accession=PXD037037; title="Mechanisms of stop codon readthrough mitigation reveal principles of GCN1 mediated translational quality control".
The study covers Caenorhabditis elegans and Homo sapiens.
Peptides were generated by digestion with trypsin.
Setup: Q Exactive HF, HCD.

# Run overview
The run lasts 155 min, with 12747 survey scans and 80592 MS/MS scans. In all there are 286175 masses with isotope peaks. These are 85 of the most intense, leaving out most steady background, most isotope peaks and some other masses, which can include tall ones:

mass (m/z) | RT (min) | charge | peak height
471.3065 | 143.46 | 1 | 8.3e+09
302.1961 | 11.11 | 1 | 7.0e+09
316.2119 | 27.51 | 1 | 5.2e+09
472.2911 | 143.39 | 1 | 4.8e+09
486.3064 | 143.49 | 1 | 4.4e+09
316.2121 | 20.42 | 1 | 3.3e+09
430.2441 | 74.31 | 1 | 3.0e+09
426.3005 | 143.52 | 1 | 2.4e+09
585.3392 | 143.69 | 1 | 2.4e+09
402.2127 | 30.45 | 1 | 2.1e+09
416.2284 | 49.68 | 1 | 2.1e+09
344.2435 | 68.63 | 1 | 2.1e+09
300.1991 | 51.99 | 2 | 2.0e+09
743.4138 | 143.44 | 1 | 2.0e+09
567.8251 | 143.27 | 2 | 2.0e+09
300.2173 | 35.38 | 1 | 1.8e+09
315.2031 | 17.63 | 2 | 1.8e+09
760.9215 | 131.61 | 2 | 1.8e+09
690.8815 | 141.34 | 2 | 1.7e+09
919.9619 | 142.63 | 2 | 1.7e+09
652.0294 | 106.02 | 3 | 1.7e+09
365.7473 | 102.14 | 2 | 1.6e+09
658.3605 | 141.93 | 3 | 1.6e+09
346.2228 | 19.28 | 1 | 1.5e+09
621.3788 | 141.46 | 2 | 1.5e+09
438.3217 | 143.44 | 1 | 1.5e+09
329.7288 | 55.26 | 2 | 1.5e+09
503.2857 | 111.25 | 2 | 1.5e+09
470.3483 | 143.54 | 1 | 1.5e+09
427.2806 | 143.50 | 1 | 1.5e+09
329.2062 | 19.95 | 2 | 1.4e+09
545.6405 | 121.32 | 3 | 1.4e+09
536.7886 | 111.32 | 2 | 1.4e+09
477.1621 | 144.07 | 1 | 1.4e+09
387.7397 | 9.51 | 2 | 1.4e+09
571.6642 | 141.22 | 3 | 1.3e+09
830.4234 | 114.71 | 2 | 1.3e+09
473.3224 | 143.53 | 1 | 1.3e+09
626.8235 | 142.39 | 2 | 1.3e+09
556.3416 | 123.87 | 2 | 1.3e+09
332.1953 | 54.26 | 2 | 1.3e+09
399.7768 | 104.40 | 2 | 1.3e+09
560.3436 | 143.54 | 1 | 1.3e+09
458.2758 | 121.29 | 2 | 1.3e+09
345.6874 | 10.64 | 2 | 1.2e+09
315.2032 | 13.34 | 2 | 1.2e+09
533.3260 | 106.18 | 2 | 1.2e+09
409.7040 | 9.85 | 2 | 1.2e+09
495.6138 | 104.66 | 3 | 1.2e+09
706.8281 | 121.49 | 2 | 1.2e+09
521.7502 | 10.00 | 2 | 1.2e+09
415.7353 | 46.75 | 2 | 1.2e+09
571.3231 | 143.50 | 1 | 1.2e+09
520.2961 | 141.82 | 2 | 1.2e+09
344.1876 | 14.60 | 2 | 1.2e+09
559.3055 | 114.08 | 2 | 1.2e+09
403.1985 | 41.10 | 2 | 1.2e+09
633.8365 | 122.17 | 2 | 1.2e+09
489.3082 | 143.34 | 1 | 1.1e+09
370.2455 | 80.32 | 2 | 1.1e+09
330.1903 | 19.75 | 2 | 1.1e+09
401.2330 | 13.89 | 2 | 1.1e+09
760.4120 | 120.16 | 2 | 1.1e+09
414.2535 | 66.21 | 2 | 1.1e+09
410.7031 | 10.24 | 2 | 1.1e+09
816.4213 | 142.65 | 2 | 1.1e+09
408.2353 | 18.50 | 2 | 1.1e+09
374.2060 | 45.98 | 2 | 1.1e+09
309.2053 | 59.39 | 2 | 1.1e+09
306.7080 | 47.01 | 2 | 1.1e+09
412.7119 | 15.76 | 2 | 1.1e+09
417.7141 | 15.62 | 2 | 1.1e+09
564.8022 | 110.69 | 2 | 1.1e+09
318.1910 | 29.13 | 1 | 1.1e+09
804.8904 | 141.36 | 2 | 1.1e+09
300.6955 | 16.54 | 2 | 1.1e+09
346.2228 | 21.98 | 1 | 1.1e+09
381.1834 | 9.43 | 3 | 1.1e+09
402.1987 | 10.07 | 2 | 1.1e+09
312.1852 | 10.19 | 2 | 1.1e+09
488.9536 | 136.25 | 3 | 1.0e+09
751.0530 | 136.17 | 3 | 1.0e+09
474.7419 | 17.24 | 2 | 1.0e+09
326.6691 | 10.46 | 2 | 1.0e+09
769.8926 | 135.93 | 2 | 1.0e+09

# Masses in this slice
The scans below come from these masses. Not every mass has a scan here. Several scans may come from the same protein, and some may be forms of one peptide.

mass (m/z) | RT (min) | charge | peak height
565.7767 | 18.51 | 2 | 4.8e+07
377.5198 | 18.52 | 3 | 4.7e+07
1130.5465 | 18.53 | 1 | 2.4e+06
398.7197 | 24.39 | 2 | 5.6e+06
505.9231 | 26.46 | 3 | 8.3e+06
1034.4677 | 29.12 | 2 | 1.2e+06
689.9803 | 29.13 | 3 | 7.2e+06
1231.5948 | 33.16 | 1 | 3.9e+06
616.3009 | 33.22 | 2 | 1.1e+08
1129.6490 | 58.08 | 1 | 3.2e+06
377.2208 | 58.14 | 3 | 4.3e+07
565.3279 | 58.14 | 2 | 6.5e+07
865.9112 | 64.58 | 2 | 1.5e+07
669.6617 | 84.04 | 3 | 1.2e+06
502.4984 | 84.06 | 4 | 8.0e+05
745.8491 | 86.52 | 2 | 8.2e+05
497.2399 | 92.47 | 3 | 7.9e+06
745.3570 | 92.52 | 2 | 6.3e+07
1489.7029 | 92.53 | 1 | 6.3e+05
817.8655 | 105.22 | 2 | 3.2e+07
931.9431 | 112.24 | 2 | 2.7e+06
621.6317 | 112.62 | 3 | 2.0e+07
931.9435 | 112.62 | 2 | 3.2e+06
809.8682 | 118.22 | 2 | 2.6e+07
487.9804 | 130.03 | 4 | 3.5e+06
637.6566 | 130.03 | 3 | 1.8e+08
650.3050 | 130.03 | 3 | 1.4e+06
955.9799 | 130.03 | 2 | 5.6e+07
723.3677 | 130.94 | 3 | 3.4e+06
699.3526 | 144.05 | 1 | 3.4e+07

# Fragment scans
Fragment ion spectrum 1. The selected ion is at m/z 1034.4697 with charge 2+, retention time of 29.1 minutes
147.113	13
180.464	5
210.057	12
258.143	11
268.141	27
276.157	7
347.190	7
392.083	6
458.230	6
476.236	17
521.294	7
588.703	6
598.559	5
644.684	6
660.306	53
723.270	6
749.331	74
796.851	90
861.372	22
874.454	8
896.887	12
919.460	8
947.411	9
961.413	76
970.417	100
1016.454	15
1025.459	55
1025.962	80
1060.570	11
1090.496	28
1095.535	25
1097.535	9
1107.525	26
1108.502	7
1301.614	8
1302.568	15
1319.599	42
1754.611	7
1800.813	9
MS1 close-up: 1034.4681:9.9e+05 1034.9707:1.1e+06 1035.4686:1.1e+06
Candidates:
1) (pyro)-QRPREEQAEPDGTDEAEK, 90%
Peak annotations:
147.11,y_1
258.14,y_2-H2O
268.14,b_2
276.16,y_2
347.19,y_3
476.24,y_4
521.29,b_4
660.31,b_11²⁺
749.33,y_7
796.85,b_14²⁺
861.37,b_15²⁺
896.89,b_16²⁺
961.41,y_9
1025.46,precursor-H2O²⁺
1025.96,precursor-H2O²⁺+i
1090.50,b_9-NH3
1107.53,b_9
1302.57,b_11-NH3
1319.60,b_11

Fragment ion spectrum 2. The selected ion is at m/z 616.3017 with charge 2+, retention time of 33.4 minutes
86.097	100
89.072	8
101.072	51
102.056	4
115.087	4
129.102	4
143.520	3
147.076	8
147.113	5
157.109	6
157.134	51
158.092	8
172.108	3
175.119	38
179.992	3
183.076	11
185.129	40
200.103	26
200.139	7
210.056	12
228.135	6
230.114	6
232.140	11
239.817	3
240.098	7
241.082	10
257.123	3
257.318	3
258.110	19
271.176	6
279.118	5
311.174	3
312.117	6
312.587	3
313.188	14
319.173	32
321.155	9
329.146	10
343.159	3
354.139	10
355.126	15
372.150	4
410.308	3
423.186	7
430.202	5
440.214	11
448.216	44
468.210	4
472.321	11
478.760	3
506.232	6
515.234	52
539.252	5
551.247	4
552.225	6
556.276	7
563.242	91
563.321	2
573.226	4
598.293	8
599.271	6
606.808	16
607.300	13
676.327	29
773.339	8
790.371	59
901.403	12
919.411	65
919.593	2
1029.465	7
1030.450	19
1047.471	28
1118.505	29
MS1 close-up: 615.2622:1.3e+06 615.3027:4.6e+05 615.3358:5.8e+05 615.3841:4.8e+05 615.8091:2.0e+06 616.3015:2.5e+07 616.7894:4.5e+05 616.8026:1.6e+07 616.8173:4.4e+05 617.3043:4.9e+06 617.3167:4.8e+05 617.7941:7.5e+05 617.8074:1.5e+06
Candidates:
1) IAQENIDESGR, 99%
Peak annotations:
86.10,immonium L/I
101.07,immonium Q
102.06,immonium E
157.11,y_1-H2O
157.13,a_2
158.09,y_1-NH3
172.11,internal AQ-CO
175.12,y_1
185.13,b_2
200.10,internal AQ
200.14,internal NI-CO
228.14,internal NI
230.11,internal QE-CO
232.14,y_2
240.10,internal QE-H2O
258.11,internal QE
313.19,b_3
319.17,y_3
329.15,internal AQE
343.16,internal NID
354.14,internal QEN-H2O
372.15,internal QEN
430.20,y_4-H2O
448.22,y_4
515.23,y_9-H2O²⁺
539.25,b_5-NH3
551.25,y_10-NH3²⁺
556.28,b_5
563.24,y_5
607.30,precursor-H2O²⁺
676.33,y_6
773.34,y_7-NH3
790.37,y_7
901.40,y_8-H2O
919.41,y_8
1029.47,y_9-H2O
1030.45,y_9-NH3
1047.47,y_9
1118.51,y_10

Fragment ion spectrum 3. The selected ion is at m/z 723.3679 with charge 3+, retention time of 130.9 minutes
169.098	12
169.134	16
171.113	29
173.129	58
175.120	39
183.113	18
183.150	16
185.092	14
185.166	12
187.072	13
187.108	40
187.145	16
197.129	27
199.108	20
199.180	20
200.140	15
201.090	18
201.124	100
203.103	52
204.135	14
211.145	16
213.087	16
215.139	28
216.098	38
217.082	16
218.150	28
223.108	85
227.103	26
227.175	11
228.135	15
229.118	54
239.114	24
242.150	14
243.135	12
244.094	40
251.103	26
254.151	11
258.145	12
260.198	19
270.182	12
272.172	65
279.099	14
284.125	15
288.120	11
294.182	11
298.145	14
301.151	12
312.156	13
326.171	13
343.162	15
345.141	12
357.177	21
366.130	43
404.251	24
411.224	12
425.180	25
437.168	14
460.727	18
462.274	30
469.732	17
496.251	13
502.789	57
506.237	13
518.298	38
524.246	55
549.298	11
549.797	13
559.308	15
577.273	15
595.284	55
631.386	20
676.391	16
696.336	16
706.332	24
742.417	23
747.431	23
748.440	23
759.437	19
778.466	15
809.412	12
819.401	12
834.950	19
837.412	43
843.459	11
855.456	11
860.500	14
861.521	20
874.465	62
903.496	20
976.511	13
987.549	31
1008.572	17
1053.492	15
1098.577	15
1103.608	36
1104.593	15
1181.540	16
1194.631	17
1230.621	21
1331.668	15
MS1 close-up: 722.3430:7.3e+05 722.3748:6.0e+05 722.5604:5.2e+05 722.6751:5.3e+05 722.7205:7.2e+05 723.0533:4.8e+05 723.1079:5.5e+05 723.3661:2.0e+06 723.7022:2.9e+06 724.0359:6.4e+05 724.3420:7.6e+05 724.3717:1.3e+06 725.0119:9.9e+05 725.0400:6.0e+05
Candidates:
1) HTDAVAELTDQLDQLNK(cm)AK, 70%
Peak annotations:
200.14,y_2-H2O
201.12,y_2-NH3
218.15,y_2
239.11,b_2
242.15,internal AVA
288.12,internal TDA
298.15,b_6²⁺
345.14,internal TDQ
357.18,internal DQL
404.25,y_3
425.18,b_4
460.73,b_9-H2O²⁺
469.73,b_9²⁺
496.25,a_5
506.24,b_5-H2O
518.30,y_4
524.25,b_5
549.30,y_9-H2O²⁺
549.80,y_9-NH3²⁺
577.27,b_6-H2O
595.28,b_6
631.39,y_5
696.34,b_13-H2O²⁺
742.42,y_6-NH3
759.44,y_6
809.41,a_8
819.40,b_8-H2O
837.41,b_8
874.47,y_7
987.55,y_8
1053.49,b_10
1098.58,y_9-NH3
1181.54,b_11
1230.62,y_10
1331.67,y_11

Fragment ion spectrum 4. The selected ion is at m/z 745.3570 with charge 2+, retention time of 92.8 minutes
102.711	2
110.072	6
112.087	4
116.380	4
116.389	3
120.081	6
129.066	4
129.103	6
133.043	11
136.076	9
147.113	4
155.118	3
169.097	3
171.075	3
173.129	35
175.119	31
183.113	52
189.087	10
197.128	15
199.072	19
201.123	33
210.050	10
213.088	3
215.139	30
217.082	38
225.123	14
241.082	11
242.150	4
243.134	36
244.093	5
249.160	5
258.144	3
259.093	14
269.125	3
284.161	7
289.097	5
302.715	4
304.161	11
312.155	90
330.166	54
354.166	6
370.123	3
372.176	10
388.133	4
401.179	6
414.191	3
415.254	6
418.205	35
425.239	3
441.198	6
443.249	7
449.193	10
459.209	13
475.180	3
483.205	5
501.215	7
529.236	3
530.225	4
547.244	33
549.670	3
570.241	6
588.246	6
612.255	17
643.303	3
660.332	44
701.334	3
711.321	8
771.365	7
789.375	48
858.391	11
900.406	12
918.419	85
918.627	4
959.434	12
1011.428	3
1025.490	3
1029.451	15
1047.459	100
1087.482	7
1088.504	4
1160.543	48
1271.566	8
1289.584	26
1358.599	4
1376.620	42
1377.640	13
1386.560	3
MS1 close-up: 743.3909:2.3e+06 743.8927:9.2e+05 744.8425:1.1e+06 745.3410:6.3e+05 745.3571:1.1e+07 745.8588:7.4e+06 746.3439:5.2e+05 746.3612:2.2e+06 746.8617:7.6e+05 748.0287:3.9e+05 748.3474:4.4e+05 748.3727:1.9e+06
Candidates:
1) ISELEEELENER, 99%
Peak annotations:
112.09,immonium R-NH3
173.13,a_2
175.12,y_1
183.11,b_2-H2O
189.09,internal SE-CO
199.07,internal SE-H2O
201.12,b_2
215.14,internal EL-CO
217.08,internal SE
225.12,internal EL-H2O
241.08,internal EE-H2O
243.13,internal EL
244.09,internal EN
259.09,internal EE
304.16,y_2
312.16,b_3-H2O
330.17,b_3
354.17,internal ELE-H2O
370.12,internal EEE-H2O
372.18,internal ELE
388.13,internal EEE
401.18,y_3-NH3
415.25,a_4
418.21,y_3
425.24,b_4-H2O
443.25,b_4
459.21,internal SELE
501.22,internal ELEE
529.24,y_4-H2O
530.23,y_4-NH3
547.24,y_4
643.30,y_5-NH3
660.33,y_5
701.33,b_6
771.37,y_6-H2O
789.38,y_6
900.41,y_7-H2O
918.42,y_7
1029.45,y_8-H2O
1047.46,y_8
1160.54,y_9
1271.57,y_10-H2O
1289.58,y_10
1358.60,y_11-H2O
1376.62,y_11

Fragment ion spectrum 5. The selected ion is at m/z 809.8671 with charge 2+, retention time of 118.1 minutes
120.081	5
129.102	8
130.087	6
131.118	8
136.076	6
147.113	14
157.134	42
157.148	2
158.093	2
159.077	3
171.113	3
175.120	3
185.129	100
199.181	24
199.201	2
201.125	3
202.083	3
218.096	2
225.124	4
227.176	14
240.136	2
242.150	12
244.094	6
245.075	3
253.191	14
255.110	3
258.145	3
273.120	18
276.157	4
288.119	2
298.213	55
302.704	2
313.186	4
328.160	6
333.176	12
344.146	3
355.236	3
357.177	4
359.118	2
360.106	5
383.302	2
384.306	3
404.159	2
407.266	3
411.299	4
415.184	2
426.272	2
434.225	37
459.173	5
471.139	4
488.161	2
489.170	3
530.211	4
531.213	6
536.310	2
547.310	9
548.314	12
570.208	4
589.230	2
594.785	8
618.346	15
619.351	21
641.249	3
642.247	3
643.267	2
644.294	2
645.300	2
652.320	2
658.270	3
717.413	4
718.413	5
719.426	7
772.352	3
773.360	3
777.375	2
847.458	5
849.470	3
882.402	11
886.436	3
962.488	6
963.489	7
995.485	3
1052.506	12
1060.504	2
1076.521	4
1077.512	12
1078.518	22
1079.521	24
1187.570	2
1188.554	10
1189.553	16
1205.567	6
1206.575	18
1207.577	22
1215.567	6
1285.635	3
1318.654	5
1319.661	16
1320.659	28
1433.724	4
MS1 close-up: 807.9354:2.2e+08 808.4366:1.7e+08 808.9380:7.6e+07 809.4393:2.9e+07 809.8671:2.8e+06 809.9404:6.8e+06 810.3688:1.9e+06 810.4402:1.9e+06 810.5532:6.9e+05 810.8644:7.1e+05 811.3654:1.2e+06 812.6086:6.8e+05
Candidates:
1) ASNMYGIGC(cam)EEFLK, 90%
Peak annotations:
120.08,immonium F
129.10,y_1-H2O
130.09,y_1-NH3
136.08,immonium Y
147.11,y_1
159.08,b_2
255.11,b_3-H2O
273.12,b_3
404.16,b_4
407.27,y_3
536.31,y_4
882.40,y_7
995.49,y_8
1052.51,y_9
1215.57,y_10

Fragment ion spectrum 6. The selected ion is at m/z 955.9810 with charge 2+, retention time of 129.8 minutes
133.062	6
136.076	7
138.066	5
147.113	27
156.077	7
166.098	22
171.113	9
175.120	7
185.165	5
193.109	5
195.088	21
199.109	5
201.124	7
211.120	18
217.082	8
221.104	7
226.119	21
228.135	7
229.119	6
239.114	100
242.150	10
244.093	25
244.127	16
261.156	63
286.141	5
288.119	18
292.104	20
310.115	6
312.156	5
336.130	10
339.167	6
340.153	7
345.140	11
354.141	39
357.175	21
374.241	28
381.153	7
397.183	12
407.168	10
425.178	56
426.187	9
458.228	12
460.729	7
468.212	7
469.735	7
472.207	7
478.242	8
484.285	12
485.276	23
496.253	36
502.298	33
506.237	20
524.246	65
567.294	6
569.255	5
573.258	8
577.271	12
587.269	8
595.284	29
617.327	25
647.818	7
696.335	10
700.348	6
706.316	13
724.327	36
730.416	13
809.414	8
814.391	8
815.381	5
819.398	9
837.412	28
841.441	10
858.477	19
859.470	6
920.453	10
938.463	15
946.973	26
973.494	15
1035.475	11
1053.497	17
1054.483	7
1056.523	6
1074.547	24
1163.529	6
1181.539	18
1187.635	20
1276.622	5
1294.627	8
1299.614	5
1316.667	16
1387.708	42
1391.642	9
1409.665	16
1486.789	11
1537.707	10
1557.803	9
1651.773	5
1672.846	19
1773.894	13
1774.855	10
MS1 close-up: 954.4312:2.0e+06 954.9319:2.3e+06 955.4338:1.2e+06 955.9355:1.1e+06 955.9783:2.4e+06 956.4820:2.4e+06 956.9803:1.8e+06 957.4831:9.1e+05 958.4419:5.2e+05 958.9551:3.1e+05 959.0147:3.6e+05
Candidates:
1) HTDAVAELTDQLDQLNK, 99%
Peak annotations:
147.11,y_1
171.11,internal AV
201.12,internal LD-CO
211.12,a_2
217.08,internal TD
221.10,b_2-H2O
228.14,internal LN
229.12,internal LD
239.11,b_2
242.15,internal QL
244.09,internal DQ
244.13,y_2-NH3
261.16,y_2
286.14,internal DAV
288.12,internal TDA
336.13,b_3-H2O
345.14,internal TDQ
354.14,b_3
357.18,internal DQL
374.24,y_3
397.18,a_4
407.17,b_4-H2O
425.18,b_4
458.23,internal LTDQ
460.73,b_9-H2O²⁺
469.74,b_9²⁺
472.21,internal DQLD
478.24,y_8-H2O²⁺
484.29,y_4-H2O
485.28,y_4-NH3
496.25,a_5
502.30,y_4
506.24,b_5-H2O
524.25,b_5
567.29,a_6
577.27,b_6-H2O
595.28,b_6
617.33,y_5
647.82,b_12²⁺
696.34,b_13-H2O²⁺
706.32,b_7-H2O
724.33,b_7
730.42,y_6
809.41,a_8
819.40,b_8-H2O
837.41,b_8
841.44,y_7-NH3
858.48,y_7
920.45,b_9-H2O
938.46,b_9
946.97,precursor-H2O²⁺
973.49,y_8
1035.48,b_10-H2O
1053.50,b_10
1056.52,y_9-H2O
1074.55,y_9
1163.53,b_11-H2O
1181.54,b_11
1187.64,y_10
1276.62,b_12-H2O
1294.63,b_12
1316.67,y_11
1387.71,y_12
1391.64,b_13-H2O
1409.67,b_13
1486.79,y_13
1537.71,b_14
1557.80,y_14
1672.85,y_15
1773.89,y_16

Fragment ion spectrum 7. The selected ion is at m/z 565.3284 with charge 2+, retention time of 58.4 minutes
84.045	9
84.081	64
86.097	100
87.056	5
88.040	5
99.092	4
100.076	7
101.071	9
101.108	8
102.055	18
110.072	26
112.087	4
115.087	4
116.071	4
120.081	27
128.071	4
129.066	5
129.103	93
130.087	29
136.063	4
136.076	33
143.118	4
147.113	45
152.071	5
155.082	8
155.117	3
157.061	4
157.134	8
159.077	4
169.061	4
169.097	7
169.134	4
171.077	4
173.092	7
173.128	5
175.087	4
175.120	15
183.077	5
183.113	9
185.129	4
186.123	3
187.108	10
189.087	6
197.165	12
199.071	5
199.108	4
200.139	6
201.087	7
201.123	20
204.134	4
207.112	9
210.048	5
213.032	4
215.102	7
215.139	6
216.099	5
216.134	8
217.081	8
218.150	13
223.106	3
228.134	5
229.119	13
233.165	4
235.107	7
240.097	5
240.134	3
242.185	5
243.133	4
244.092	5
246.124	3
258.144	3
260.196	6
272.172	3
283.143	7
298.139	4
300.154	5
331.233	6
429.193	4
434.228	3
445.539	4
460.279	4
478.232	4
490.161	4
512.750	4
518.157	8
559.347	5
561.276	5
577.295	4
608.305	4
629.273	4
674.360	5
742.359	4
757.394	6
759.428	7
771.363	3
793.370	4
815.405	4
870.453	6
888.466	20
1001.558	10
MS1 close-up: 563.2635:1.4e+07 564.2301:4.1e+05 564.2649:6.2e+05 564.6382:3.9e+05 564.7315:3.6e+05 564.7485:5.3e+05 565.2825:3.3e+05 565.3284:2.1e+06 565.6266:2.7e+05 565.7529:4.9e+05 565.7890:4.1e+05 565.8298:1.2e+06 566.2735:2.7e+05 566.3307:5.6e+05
Candidates:
1) KIEAEVEALK, 99%
Peak annotations:
84.05,immonium E-H2O
84.08,immonium K-NH3
86.10,immonium L/I
101.11,a_1
102.06,immonium E
129.10,y_1-H2O
130.09,y_1-NH3
147.11,y_1
242.19,b_2
260.20,y_2
300.15,internal AEV
331.23,y_3
460.28,y_4
559.35,y_5
759.43,y_7
870.45,b_8
888.47,y_8
1001.56,y_9

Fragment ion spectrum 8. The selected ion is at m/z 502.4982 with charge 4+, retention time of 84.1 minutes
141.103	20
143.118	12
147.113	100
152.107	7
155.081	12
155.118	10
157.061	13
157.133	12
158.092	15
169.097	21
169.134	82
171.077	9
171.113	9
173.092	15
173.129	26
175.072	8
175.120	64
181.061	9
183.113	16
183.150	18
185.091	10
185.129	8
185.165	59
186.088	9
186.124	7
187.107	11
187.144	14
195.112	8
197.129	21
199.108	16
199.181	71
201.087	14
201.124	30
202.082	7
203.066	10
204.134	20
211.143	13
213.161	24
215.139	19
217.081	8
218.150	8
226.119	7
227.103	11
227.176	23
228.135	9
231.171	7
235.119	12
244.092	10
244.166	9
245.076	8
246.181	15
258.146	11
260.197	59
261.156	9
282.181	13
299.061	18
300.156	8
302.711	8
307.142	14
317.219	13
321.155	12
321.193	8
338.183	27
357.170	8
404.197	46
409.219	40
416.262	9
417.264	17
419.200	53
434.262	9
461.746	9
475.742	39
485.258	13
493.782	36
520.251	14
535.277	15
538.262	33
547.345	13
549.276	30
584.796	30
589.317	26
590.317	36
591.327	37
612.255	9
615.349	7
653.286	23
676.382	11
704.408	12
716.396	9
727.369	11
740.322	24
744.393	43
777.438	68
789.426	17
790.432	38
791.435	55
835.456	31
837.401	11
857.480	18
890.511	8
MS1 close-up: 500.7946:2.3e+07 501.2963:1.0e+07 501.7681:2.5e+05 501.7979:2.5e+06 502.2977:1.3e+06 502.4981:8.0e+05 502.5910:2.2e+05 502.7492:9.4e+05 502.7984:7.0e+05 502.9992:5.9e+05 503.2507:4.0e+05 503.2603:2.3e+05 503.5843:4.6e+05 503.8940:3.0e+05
Candidates:
1) KTEM(ox)PPHLFAVSDEAYR, 99%
Peak annotations:
158.09,y_1-NH3
175.12,y_1
321.16,y_2-NH3
338.18,y_2
409.22,y_3
419.20,b_7²⁺
475.74,b_8²⁺
520.25,y_4-H2O
538.26,y_4
549.28,b_9²⁺
584.80,b_10²⁺
653.29,y_5
740.32,y_6
837.40,b_7

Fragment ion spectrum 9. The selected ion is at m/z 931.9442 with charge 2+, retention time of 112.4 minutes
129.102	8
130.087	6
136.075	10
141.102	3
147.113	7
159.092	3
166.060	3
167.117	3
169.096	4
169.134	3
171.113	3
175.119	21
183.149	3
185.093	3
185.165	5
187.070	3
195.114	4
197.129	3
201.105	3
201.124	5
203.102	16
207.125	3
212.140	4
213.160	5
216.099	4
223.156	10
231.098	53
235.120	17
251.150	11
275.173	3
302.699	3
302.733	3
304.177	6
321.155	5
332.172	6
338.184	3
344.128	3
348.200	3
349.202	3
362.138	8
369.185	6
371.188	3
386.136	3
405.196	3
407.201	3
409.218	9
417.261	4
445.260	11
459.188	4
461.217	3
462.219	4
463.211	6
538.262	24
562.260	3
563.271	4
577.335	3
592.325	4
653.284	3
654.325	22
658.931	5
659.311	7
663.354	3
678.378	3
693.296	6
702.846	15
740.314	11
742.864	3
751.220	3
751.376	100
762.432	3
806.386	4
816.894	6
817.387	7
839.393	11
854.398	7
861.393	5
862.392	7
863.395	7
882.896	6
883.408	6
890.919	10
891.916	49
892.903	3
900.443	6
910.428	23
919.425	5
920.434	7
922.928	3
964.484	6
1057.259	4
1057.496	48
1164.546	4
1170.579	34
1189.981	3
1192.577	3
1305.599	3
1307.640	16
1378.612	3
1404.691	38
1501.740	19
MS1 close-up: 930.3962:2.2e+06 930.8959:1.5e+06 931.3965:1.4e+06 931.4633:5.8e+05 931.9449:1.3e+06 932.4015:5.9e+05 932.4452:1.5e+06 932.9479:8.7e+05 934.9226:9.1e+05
Relative to scan 8, this peptide measures about 144.09 Da lighter. The peaks in common include that scan's y_1, y_2, y_3, y_4, y_5 and y_6. Moved by the same mass: that scan's b_7 to 693.30 (b_6 here).
Candidates:
1) TEMPPHLFAVSDEAYR, 99%
Peak annotations:
136.08,immonium Y
167.12,internal PP-CO
171.11,internal AV
175.12,y_1
195.11,internal PP
203.10,a_2
207.13,internal PH-CO
223.16,internal HL-CO
231.10,b_2
235.12,internal PH
251.15,internal HL
321.16,y_2-NH3
332.17,internal PPH
338.18,y_2
344.13,b_3-H2O
348.20,internal PHL
362.14,b_3
409.22,y_3
459.19,b_4
463.21,internal MPPH
538.26,y_4
592.33,internal PPHLF
653.28,y_5
654.33,y_11²⁺
693.30,b_6
702.85,y_12²⁺
740.31,y_6
742.86,y_13-NH3²⁺
751.38,y_13²⁺
806.39,b_7
816.89,y_14²⁺
839.39,y_7
910.43,y_8
922.93,precursor-H2O²⁺
1057.50,y_9
1170.58,y_10
1192.58,b_11-H2O
1307.64,y_11
1404.69,y_12
1501.74,y_13

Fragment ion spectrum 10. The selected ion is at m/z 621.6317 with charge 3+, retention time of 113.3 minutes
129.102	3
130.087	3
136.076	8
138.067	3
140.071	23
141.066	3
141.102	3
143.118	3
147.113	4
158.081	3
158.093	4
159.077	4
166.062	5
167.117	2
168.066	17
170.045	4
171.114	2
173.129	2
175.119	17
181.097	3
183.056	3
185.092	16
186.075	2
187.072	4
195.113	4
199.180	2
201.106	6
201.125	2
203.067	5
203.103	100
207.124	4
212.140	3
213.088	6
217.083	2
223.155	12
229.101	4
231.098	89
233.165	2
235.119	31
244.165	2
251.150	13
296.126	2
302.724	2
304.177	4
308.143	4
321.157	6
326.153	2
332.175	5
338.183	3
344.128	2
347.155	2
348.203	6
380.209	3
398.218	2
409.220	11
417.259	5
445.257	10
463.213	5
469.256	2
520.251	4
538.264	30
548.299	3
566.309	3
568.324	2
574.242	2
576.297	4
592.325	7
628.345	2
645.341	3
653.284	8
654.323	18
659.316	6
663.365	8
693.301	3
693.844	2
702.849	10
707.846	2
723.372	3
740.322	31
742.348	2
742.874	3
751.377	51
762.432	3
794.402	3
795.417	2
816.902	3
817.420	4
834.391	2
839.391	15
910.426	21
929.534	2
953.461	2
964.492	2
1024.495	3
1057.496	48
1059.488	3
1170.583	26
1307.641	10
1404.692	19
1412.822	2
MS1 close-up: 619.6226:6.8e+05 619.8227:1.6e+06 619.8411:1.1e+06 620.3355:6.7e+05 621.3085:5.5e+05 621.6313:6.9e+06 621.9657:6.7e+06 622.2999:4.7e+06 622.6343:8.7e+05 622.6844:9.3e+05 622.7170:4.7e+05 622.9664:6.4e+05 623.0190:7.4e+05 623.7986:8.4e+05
Same neutral mass as scan 9, at another charge. Shared peaks include scan 9's y_9, y_10, y_11, y_11²⁺, y_12, y_12²⁺, y_13²⁺ and y_14²⁺.
Candidates:
1) TEMPPHLFAVSDEAYR, 99%
Peak annotations:
136.08,immonium Y
143.12,internal AV-CO
158.09,y_1-NH3
167.12,internal PP-CO
171.11,internal AV
175.12,y_1
195.11,internal PP
201.11,internal MP-CO
203.07,internal SD
203.10,a_2
207.12,internal PH-CO
213.09,b_2-H2O
223.16,internal HL-CO
229.10,internal MP
231.10,b_2
235.12,internal PH
251.15,internal HL
321.16,y_2-NH3
326.15,internal MPP
332.18,internal PPH
338.18,y_2
344.13,b_3-H2O
347.16,b_6²⁺
348.20,internal PHL
398.22,internal HLF
409.22,y_3
445.26,internal PPHL
463.21,internal MPPH
469.26,internal HLFA
520.25,y_4-H2O
538.26,y_4
566.31,internal PHLFA
592.33,internal PPHLF
653.28,y_5
654.32,y_11²⁺
663.37,internal PPHLFA
693.30,b_6
693.84,y_12-H2O²⁺
702.85,y_12²⁺
740.32,y_6
751.38,y_13²⁺
816.90,y_14²⁺
839.39,y_7
910.43,y_8
953.46,b_8
1024.50,b_9
1057.50,y_9
1170.58,y_10
1307.64,y_11
1404.69,y_12

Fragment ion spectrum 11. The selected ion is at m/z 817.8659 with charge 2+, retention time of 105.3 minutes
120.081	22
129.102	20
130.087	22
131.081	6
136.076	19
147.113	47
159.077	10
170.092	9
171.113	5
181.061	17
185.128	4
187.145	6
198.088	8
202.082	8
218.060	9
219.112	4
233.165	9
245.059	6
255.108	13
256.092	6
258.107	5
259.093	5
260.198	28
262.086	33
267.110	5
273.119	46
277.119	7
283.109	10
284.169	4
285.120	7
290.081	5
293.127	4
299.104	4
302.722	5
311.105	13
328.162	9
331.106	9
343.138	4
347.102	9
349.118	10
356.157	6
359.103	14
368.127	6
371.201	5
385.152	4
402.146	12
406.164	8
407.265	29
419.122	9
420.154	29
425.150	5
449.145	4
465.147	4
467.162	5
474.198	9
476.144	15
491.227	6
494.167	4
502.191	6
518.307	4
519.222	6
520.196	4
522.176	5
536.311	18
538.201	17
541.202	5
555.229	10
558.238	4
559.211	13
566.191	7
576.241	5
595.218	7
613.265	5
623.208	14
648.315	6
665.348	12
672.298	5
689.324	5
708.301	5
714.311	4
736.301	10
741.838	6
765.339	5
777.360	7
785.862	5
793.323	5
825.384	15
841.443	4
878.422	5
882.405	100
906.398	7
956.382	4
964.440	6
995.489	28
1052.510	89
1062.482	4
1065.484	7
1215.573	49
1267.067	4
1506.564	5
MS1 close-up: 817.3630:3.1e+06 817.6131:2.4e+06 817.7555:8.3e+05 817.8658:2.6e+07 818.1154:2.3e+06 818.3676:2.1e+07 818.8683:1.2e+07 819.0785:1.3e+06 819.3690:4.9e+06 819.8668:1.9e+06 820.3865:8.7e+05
Compared with scan 5, the neutral mass is about 16.00 Da heavier. Recurring here: scan 5's b_3, y_1, y_3, y_4, y_7, y_8, y_9 and y_10. Moved by the same mass: that scan's b_4 to 420.15.
Candidates:
1) ASNM(ox)YGIGC(cam)EEFLK, 99%
Peak annotations:
120.08,immonium F
129.10,y_1-H2O
130.09,y_1-NH3
131.08,a_2
136.08,immonium Y
147.11,y_1
159.08,b_2
171.11,internal GI
202.08,internal SN
218.06,internal GC(cam)
255.11,b_3-H2O
256.09,b_3-NH3
259.09,internal EE
260.20,y_2
262.09,internal NM(ox)
273.12,b_3
277.12,internal EF
283.11,internal M(ox)Y-CO
290.08,internal C(cam)E
311.11,internal M(ox)Y
331.11,internal SNM(ox)-H2O
347.10,internal GC(cam)E
349.12,internal SNM(ox)
356.16,b_4-CH4SO
368.13,internal M(ox)YG
402.15,b_4-H2O
406.16,internal EEF
407.27,y_3
419.12,internal C(cam)EE
420.15,b_4
425.15,internal NM(ox)Y
476.14,internal GC(cam)EE
519.22,b_5-CH4SO
536.31,y_4
566.19,b_5-NH3
576.24,b_6-CH4SO
623.21,b_6-NH3
665.35,y_5
689.32,b_7-CH4SO
736.30,b_7-NH3
785.86,precursor-CH4SO²⁺
793.32,b_8-NH3
825.38,y_6
882.41,y_7
995.49,y_8
1052.51,y_9
1215.57,y_10

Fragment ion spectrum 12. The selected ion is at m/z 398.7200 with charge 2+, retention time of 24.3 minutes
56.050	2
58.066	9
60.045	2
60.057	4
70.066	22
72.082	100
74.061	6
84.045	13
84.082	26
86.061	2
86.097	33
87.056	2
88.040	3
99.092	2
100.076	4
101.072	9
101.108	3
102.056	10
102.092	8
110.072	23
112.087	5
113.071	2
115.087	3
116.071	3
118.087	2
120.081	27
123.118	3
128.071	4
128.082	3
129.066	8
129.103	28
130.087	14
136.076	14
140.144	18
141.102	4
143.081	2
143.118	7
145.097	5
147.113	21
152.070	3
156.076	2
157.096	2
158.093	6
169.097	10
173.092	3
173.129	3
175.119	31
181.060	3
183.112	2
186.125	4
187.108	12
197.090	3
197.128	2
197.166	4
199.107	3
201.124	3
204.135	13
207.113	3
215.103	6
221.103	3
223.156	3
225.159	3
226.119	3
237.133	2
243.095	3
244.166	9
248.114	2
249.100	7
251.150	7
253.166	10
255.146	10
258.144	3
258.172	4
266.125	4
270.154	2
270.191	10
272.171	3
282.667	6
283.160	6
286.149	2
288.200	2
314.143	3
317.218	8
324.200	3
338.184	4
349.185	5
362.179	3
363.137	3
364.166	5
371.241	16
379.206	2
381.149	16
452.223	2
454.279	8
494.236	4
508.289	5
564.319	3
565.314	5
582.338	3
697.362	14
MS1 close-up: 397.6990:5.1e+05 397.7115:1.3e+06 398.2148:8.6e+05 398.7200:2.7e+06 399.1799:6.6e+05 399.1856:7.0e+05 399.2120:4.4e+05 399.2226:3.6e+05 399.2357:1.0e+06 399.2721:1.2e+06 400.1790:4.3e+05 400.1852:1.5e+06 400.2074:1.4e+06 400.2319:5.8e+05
Candidates:
1) VDQHLGK, 99%
Peak annotations:
72.08,immonium V
84.05,immonium Q-NH3
84.08,immonium K-NH3
86.10,immonium L/I
88.04,immonium D
101.07,immonium Q
101.11,immonium K
110.07,immonium H
129.10,y_1-H2O
130.09,y_1-NH3
147.11,y_1
186.13,y_2-H2O
187.11,a_2
197.09,b_2-H2O
204.14,y_2
215.10,b_2
283.16,y_5-NH3²⁺
317.22,y_3
349.19,y_6²⁺
454.28,y_4
494.24,internal DQHL
565.31,y_5-NH3
582.34,y_5
697.36,y_6

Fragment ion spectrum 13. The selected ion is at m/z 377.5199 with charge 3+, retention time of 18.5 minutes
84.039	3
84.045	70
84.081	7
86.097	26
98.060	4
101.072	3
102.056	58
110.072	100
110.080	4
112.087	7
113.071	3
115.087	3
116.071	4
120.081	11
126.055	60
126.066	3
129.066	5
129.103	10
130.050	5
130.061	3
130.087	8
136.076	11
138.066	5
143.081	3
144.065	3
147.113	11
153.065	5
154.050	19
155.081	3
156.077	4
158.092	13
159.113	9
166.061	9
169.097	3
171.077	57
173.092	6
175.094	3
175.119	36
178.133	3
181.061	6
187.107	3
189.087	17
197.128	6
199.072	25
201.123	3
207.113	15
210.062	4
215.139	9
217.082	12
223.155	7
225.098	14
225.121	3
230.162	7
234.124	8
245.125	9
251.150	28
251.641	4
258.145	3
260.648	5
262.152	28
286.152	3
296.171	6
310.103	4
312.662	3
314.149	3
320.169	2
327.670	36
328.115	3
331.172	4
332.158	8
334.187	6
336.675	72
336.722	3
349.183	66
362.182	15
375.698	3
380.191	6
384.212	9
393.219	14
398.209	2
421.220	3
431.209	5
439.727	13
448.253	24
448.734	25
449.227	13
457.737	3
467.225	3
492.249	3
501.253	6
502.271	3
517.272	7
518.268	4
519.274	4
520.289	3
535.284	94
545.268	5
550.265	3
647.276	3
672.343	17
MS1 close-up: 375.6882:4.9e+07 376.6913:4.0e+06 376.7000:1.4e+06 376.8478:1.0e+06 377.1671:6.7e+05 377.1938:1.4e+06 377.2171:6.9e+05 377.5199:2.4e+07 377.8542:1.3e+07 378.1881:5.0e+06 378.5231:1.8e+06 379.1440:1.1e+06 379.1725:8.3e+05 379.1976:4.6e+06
Candidates:
1) ESELHSVSSR, 99%
Peak annotations:
84.05,immonium E-H2O
86.10,immonium L/I
102.06,a_1
110.07,immonium H
112.09,immonium R-NH3
158.09,y_1-NH3
159.11,internal SV-CO
169.10,internal SV-H2O
175.09,y_3²⁺
175.12,y_1
187.11,internal SV
189.09,a_2
199.07,b_2-H2O
217.08,b_2
223.16,internal LH-CO
225.10,internal HS
245.13,y_2-NH3
251.15,internal LH
262.15,y_2
327.67,y_6-H2O²⁺
328.12,b_3-H2O
331.17,y_3-H2O
332.16,y_3-NH3
336.68,y_6²⁺
349.18,y_3
362.18,internal ELH-H2O
380.19,internal ELH
384.21,y_7-H2O²⁺
393.22,y_7²⁺
448.25,y_4
448.73,y_8-H2O²⁺
449.23,y_8-NH3²⁺
457.74,y_8²⁺
467.23,internal SELH
492.25,y_9-H2O²⁺
501.25,y_9²⁺
517.27,y_5-H2O
535.28,y_5
672.34,y_6

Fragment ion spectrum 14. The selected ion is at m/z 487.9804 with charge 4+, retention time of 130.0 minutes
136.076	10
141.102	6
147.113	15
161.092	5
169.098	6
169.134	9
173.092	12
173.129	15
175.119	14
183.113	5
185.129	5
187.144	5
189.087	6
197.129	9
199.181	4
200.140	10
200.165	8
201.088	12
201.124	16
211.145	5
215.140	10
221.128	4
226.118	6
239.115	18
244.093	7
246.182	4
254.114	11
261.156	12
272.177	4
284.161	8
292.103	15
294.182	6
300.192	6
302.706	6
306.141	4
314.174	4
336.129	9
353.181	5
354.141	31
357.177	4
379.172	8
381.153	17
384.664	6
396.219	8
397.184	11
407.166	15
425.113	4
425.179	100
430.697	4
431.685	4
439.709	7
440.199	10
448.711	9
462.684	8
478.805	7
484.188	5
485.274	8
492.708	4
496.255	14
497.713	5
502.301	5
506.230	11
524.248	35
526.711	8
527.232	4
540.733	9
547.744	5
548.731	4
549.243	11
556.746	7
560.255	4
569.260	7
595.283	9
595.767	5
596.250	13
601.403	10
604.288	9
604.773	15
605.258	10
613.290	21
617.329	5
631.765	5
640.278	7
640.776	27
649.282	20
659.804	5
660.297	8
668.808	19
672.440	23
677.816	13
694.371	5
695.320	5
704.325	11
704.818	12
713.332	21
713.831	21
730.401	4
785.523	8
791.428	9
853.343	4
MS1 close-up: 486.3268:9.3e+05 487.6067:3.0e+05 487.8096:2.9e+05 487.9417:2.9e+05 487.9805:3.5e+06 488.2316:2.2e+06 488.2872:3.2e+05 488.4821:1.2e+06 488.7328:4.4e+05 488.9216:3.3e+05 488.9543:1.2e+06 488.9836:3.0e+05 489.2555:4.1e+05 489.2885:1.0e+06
Compared with scan 6, this peptide measures about 37.95 Da heavier. The peaks in common include scan 6's b_4, b_5, b_6, y_1, y_2, y_4, y_5 and y_6.
Candidates:
1) HTDAVAELTDQLDQLNK + a calcium ion in place of two protons (+37.947 Da) (site open), 90%
Peak annotations:
147.11,y_1
239.12,b_2
261.16,y_2
314.17,internal AEL
336.13,b_3-H2O
354.14,b_3
357.18,internal QLD
397.18,a_4
407.17,b_4-H2O
425.18,b_4
485.27,y_4-NH3
496.26,a_5
497.71,y_8-NH3²⁺
502.30,y_4
506.23,y_8²⁺
524.25,b_5
547.74,y_9-H2O²⁺
556.75,y_9²⁺
595.28,b_6
604.29,y_10-H2O²⁺
604.77,y_10-NH3²⁺
613.29,y_10²⁺
617.33,y_5
668.81,y_11-H2O²⁺
677.82,y_11²⁺
704.33,y_12-H2O²⁺
704.82,y_12-NH3²⁺
713.33,y_12²⁺
713.83,y_12²⁺+i
730.40,y_6

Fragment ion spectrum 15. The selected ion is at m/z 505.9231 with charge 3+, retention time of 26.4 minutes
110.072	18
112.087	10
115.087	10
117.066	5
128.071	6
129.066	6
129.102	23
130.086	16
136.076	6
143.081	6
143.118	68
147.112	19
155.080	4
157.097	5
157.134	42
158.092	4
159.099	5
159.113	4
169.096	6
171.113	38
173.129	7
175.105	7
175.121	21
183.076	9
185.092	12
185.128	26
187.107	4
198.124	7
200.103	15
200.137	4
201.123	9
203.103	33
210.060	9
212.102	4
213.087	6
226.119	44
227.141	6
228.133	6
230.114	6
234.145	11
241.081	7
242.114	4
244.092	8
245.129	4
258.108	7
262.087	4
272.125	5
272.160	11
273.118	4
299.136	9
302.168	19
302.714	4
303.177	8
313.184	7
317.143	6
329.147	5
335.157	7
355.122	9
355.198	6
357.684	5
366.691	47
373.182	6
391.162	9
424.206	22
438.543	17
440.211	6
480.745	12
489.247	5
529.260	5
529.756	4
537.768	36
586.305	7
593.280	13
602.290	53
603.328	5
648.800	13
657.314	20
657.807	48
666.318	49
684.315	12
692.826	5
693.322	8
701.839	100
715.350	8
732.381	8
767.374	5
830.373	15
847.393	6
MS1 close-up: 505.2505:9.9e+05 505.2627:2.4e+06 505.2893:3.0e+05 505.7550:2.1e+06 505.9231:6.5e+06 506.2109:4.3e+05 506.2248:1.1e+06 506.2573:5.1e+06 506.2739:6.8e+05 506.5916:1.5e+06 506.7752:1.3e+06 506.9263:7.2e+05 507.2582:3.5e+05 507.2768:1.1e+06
Compared with scan 2, this peptide measures about 284.16 Da heavier. Shared peaks include scan 2's b_2, b_3 and y_1. Moved by the same mass: scan 2's y_3 to 603.33 (y_5 here), y_4 to 732.38 (y_6 here), y_5 to 847.39 (y_7 here).
Candidates:
1) IAQENIDESGRQR, 99%
Peak annotations:
112.09,immonium R-NH3
157.13,a_2
158.09,y_1-NH3
175.12,y_1
185.13,b_2
200.10,internal AQ
200.14,internal NI-CO
228.13,internal NI
230.11,internal QE-CO
244.09,internal EN
258.11,internal QE
302.17,y_5²⁺
303.18,y_2
313.18,b_3
329.15,internal AQE
357.68,y_6-H2O²⁺
366.69,y_6²⁺
424.21,y_7²⁺
480.75,y_8²⁺
529.26,y_9-NH3²⁺
537.77,y_9²⁺
586.31,y_5-NH3
593.28,y_10-H2O²⁺
602.29,y_10²⁺
603.33,y_5
657.31,y_11-H2O²⁺
657.81,y_11-NH3²⁺
666.32,y_11²⁺
692.83,y_12-H2O²⁺
693.32,y_12-NH3²⁺
701.84,y_12²⁺
715.35,y_6-NH3
732.38,y_6
830.37,y_7-NH3
847.39,y_7

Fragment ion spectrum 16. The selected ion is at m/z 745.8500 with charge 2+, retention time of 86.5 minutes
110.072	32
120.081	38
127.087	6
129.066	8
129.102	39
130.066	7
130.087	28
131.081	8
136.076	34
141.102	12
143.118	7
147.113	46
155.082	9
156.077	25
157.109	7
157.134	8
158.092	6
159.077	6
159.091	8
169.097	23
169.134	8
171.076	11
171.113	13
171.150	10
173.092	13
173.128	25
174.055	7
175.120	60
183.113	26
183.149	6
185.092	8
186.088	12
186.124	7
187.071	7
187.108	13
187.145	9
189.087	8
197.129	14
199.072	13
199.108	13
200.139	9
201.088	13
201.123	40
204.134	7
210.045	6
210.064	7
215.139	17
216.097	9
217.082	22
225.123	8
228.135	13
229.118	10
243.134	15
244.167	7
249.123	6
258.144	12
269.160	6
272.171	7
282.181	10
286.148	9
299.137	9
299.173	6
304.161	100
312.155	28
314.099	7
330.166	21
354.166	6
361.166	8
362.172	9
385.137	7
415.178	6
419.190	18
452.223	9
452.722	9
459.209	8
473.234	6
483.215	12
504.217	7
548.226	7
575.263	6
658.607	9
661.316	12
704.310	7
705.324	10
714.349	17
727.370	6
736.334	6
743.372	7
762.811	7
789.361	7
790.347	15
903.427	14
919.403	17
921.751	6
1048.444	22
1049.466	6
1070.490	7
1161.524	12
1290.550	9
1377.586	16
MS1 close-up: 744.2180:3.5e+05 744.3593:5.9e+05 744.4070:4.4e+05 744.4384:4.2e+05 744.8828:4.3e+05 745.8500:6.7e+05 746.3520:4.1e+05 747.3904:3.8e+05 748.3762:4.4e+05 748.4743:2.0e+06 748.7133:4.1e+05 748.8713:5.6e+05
Compared with scan 4, the neutral mass is about 0.99 Da heavier. Shared peaks include that scan's b_2, b_3, y_1 and y_2. Moved by the same mass: scan 4's y_3 to 419.19, y_4 to 548.23, y_5 to 661.32, y_6 to 790.35, y_7 to 919.40.
Candidates:
1) ISELEEELEN(deam)ER, 99%
Peak annotations:
157.11,y_1-H2O
158.09,y_1-NH3
173.13,a_2
175.12,y_1
183.11,b_2-H2O
201.12,b_2
286.15,y_2-H2O
304.16,y_2
312.16,b_3-H2O
330.17,b_3
419.19,y_3
459.21,internal SELE
548.23,y_4
661.32,y_5
790.35,y_6
919.40,y_7
1048.44,y_8
1161.52,y_9
1290.55,y_10
1377.59,y_11

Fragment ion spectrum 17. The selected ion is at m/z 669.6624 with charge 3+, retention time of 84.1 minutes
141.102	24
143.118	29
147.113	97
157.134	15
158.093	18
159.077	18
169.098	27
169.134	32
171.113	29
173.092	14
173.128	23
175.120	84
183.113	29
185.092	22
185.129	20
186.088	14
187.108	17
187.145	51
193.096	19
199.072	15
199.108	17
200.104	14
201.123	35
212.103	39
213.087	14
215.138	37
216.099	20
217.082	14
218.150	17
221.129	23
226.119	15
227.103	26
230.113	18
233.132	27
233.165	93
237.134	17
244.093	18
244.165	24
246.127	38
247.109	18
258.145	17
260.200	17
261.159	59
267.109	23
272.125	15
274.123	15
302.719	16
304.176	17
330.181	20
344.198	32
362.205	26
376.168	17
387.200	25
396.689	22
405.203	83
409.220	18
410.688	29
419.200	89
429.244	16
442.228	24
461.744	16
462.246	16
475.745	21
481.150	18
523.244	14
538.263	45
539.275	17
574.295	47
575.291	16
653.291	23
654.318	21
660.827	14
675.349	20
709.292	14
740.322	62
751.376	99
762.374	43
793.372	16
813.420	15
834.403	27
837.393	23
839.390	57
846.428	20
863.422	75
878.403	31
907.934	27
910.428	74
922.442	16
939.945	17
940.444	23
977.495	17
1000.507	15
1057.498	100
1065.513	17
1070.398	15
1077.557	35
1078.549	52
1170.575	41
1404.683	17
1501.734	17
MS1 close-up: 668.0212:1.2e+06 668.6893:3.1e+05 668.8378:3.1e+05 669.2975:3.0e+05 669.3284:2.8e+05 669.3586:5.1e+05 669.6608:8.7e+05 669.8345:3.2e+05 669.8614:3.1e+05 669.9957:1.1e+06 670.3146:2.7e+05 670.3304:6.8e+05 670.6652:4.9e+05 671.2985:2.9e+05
The same neutral mass as scan 8, in a different charge state and at about the same time. Recurring here: scan 8's b_7, b_7²⁺, b_8²⁺, y_1, y_3, y_4, y_5 and y_6.
Candidates:
1) KTEM(ox)PPHLFAVSDEAYR, 99%
Peak annotations:
158.09,y_1-NH3
175.12,y_1
258.15,internal AVS
409.22,y_3
410.69,b_7-NH3²⁺
419.20,b_7²⁺
442.23,b_4-CH4SO
475.75,b_8²⁺
538.26,y_4
653.29,y_5
654.32,y_11²⁺
740.32,y_6
751.38,y_13²⁺
837.39,b_7
839.39,y_7
907.93,b_16-H2O²⁺
910.43,y_8
939.95,y_16²⁺
940.44,y_16²⁺+i
1057.50,y_9
1170.58,y_10
1404.68,y_12
1501.73,y_13

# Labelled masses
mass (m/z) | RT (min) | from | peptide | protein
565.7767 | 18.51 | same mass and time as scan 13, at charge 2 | ESELHSVSSR | unc-54
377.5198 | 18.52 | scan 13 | ESELHSVSSR | unc-54
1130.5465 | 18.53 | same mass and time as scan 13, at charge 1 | ESELHSVSSR | unc-54
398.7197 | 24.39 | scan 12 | VDQHLGK | unc-54
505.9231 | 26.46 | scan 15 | IAQENIDESGRQR | unc-54
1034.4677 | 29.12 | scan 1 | (pyro)-QRPREEQAEPDGTDEAEK | unc-54
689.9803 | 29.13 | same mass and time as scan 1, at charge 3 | (pyro)-QRPREEQAEPDGTDEAEK | unc-54
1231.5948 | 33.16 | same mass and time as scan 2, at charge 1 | IAQENIDESGR | unc-54
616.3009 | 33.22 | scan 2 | IAQENIDESGR | unc-54
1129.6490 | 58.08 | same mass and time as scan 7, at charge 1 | KIEAEVEALK | unc-54
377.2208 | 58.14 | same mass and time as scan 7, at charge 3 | KIEAEVEALK | unc-54
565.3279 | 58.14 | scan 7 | KIEAEVEALK | unc-54
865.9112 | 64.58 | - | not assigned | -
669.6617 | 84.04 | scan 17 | KTEM(ox)PPHLFAVSDEAYR | unc-54
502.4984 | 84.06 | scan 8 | KTEM(ox)PPHLFAVSDEAYR | unc-54
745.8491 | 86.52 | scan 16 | ISELEEELEN(deam)ER | unc-54
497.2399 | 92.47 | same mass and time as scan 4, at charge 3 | ISELEEELENER | unc-54
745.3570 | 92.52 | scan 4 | ISELEEELENER | unc-54
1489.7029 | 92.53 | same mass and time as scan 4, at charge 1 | ISELEEELENER | unc-54
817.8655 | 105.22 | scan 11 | ASNM(ox)YGIGC(cam)EEFLK | unc-54
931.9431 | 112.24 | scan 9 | TEMPPHLFAVSDEAYR | unc-54 (or a close relative)
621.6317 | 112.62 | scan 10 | TEMPPHLFAVSDEAYR | unc-54 (or a close relative)
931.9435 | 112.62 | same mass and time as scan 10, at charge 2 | TEMPPHLFAVSDEAYR | unc-54 (or a close relative)
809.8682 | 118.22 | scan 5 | ASNMYGIGC(cam)EEFLK | unc-54
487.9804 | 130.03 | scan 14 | HTDAVAELTDQLDQLNK plus a calcium ion in place of two protons (+37.947 Da), site not determined | unc-54
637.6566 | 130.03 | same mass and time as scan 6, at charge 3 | HTDAVAELTDQLDQLNK | unc-54
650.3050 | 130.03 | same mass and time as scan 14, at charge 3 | HTDAVAELTDQLDQLNK, carrying a calcium ion in place of two protons (+37.947 Da) at an undetermined site | unc-54
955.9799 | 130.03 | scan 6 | HTDAVAELTDQLDQLNK | unc-54
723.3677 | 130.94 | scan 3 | HTDAVAELTDQLDQLNK(cm)AK (uncertain) | unc-54, if the peptide is right
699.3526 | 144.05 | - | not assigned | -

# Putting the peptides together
- Scans 1, 2, 4, 5, 6, 7, 8, 9, 10, 11, 12, 13, 14, 15, 16 and 17: 11 peptides of Myosin-4 (unc-54, P02566). These scans cover residues 143-159, 364-395, 552-558, 951-960, 1070-1082, 1093-1102, 1124-1135 and 1205-1221 of its 1963 residues. 1 of the peptides could also come from a close relative. Scan 3 may belong here too.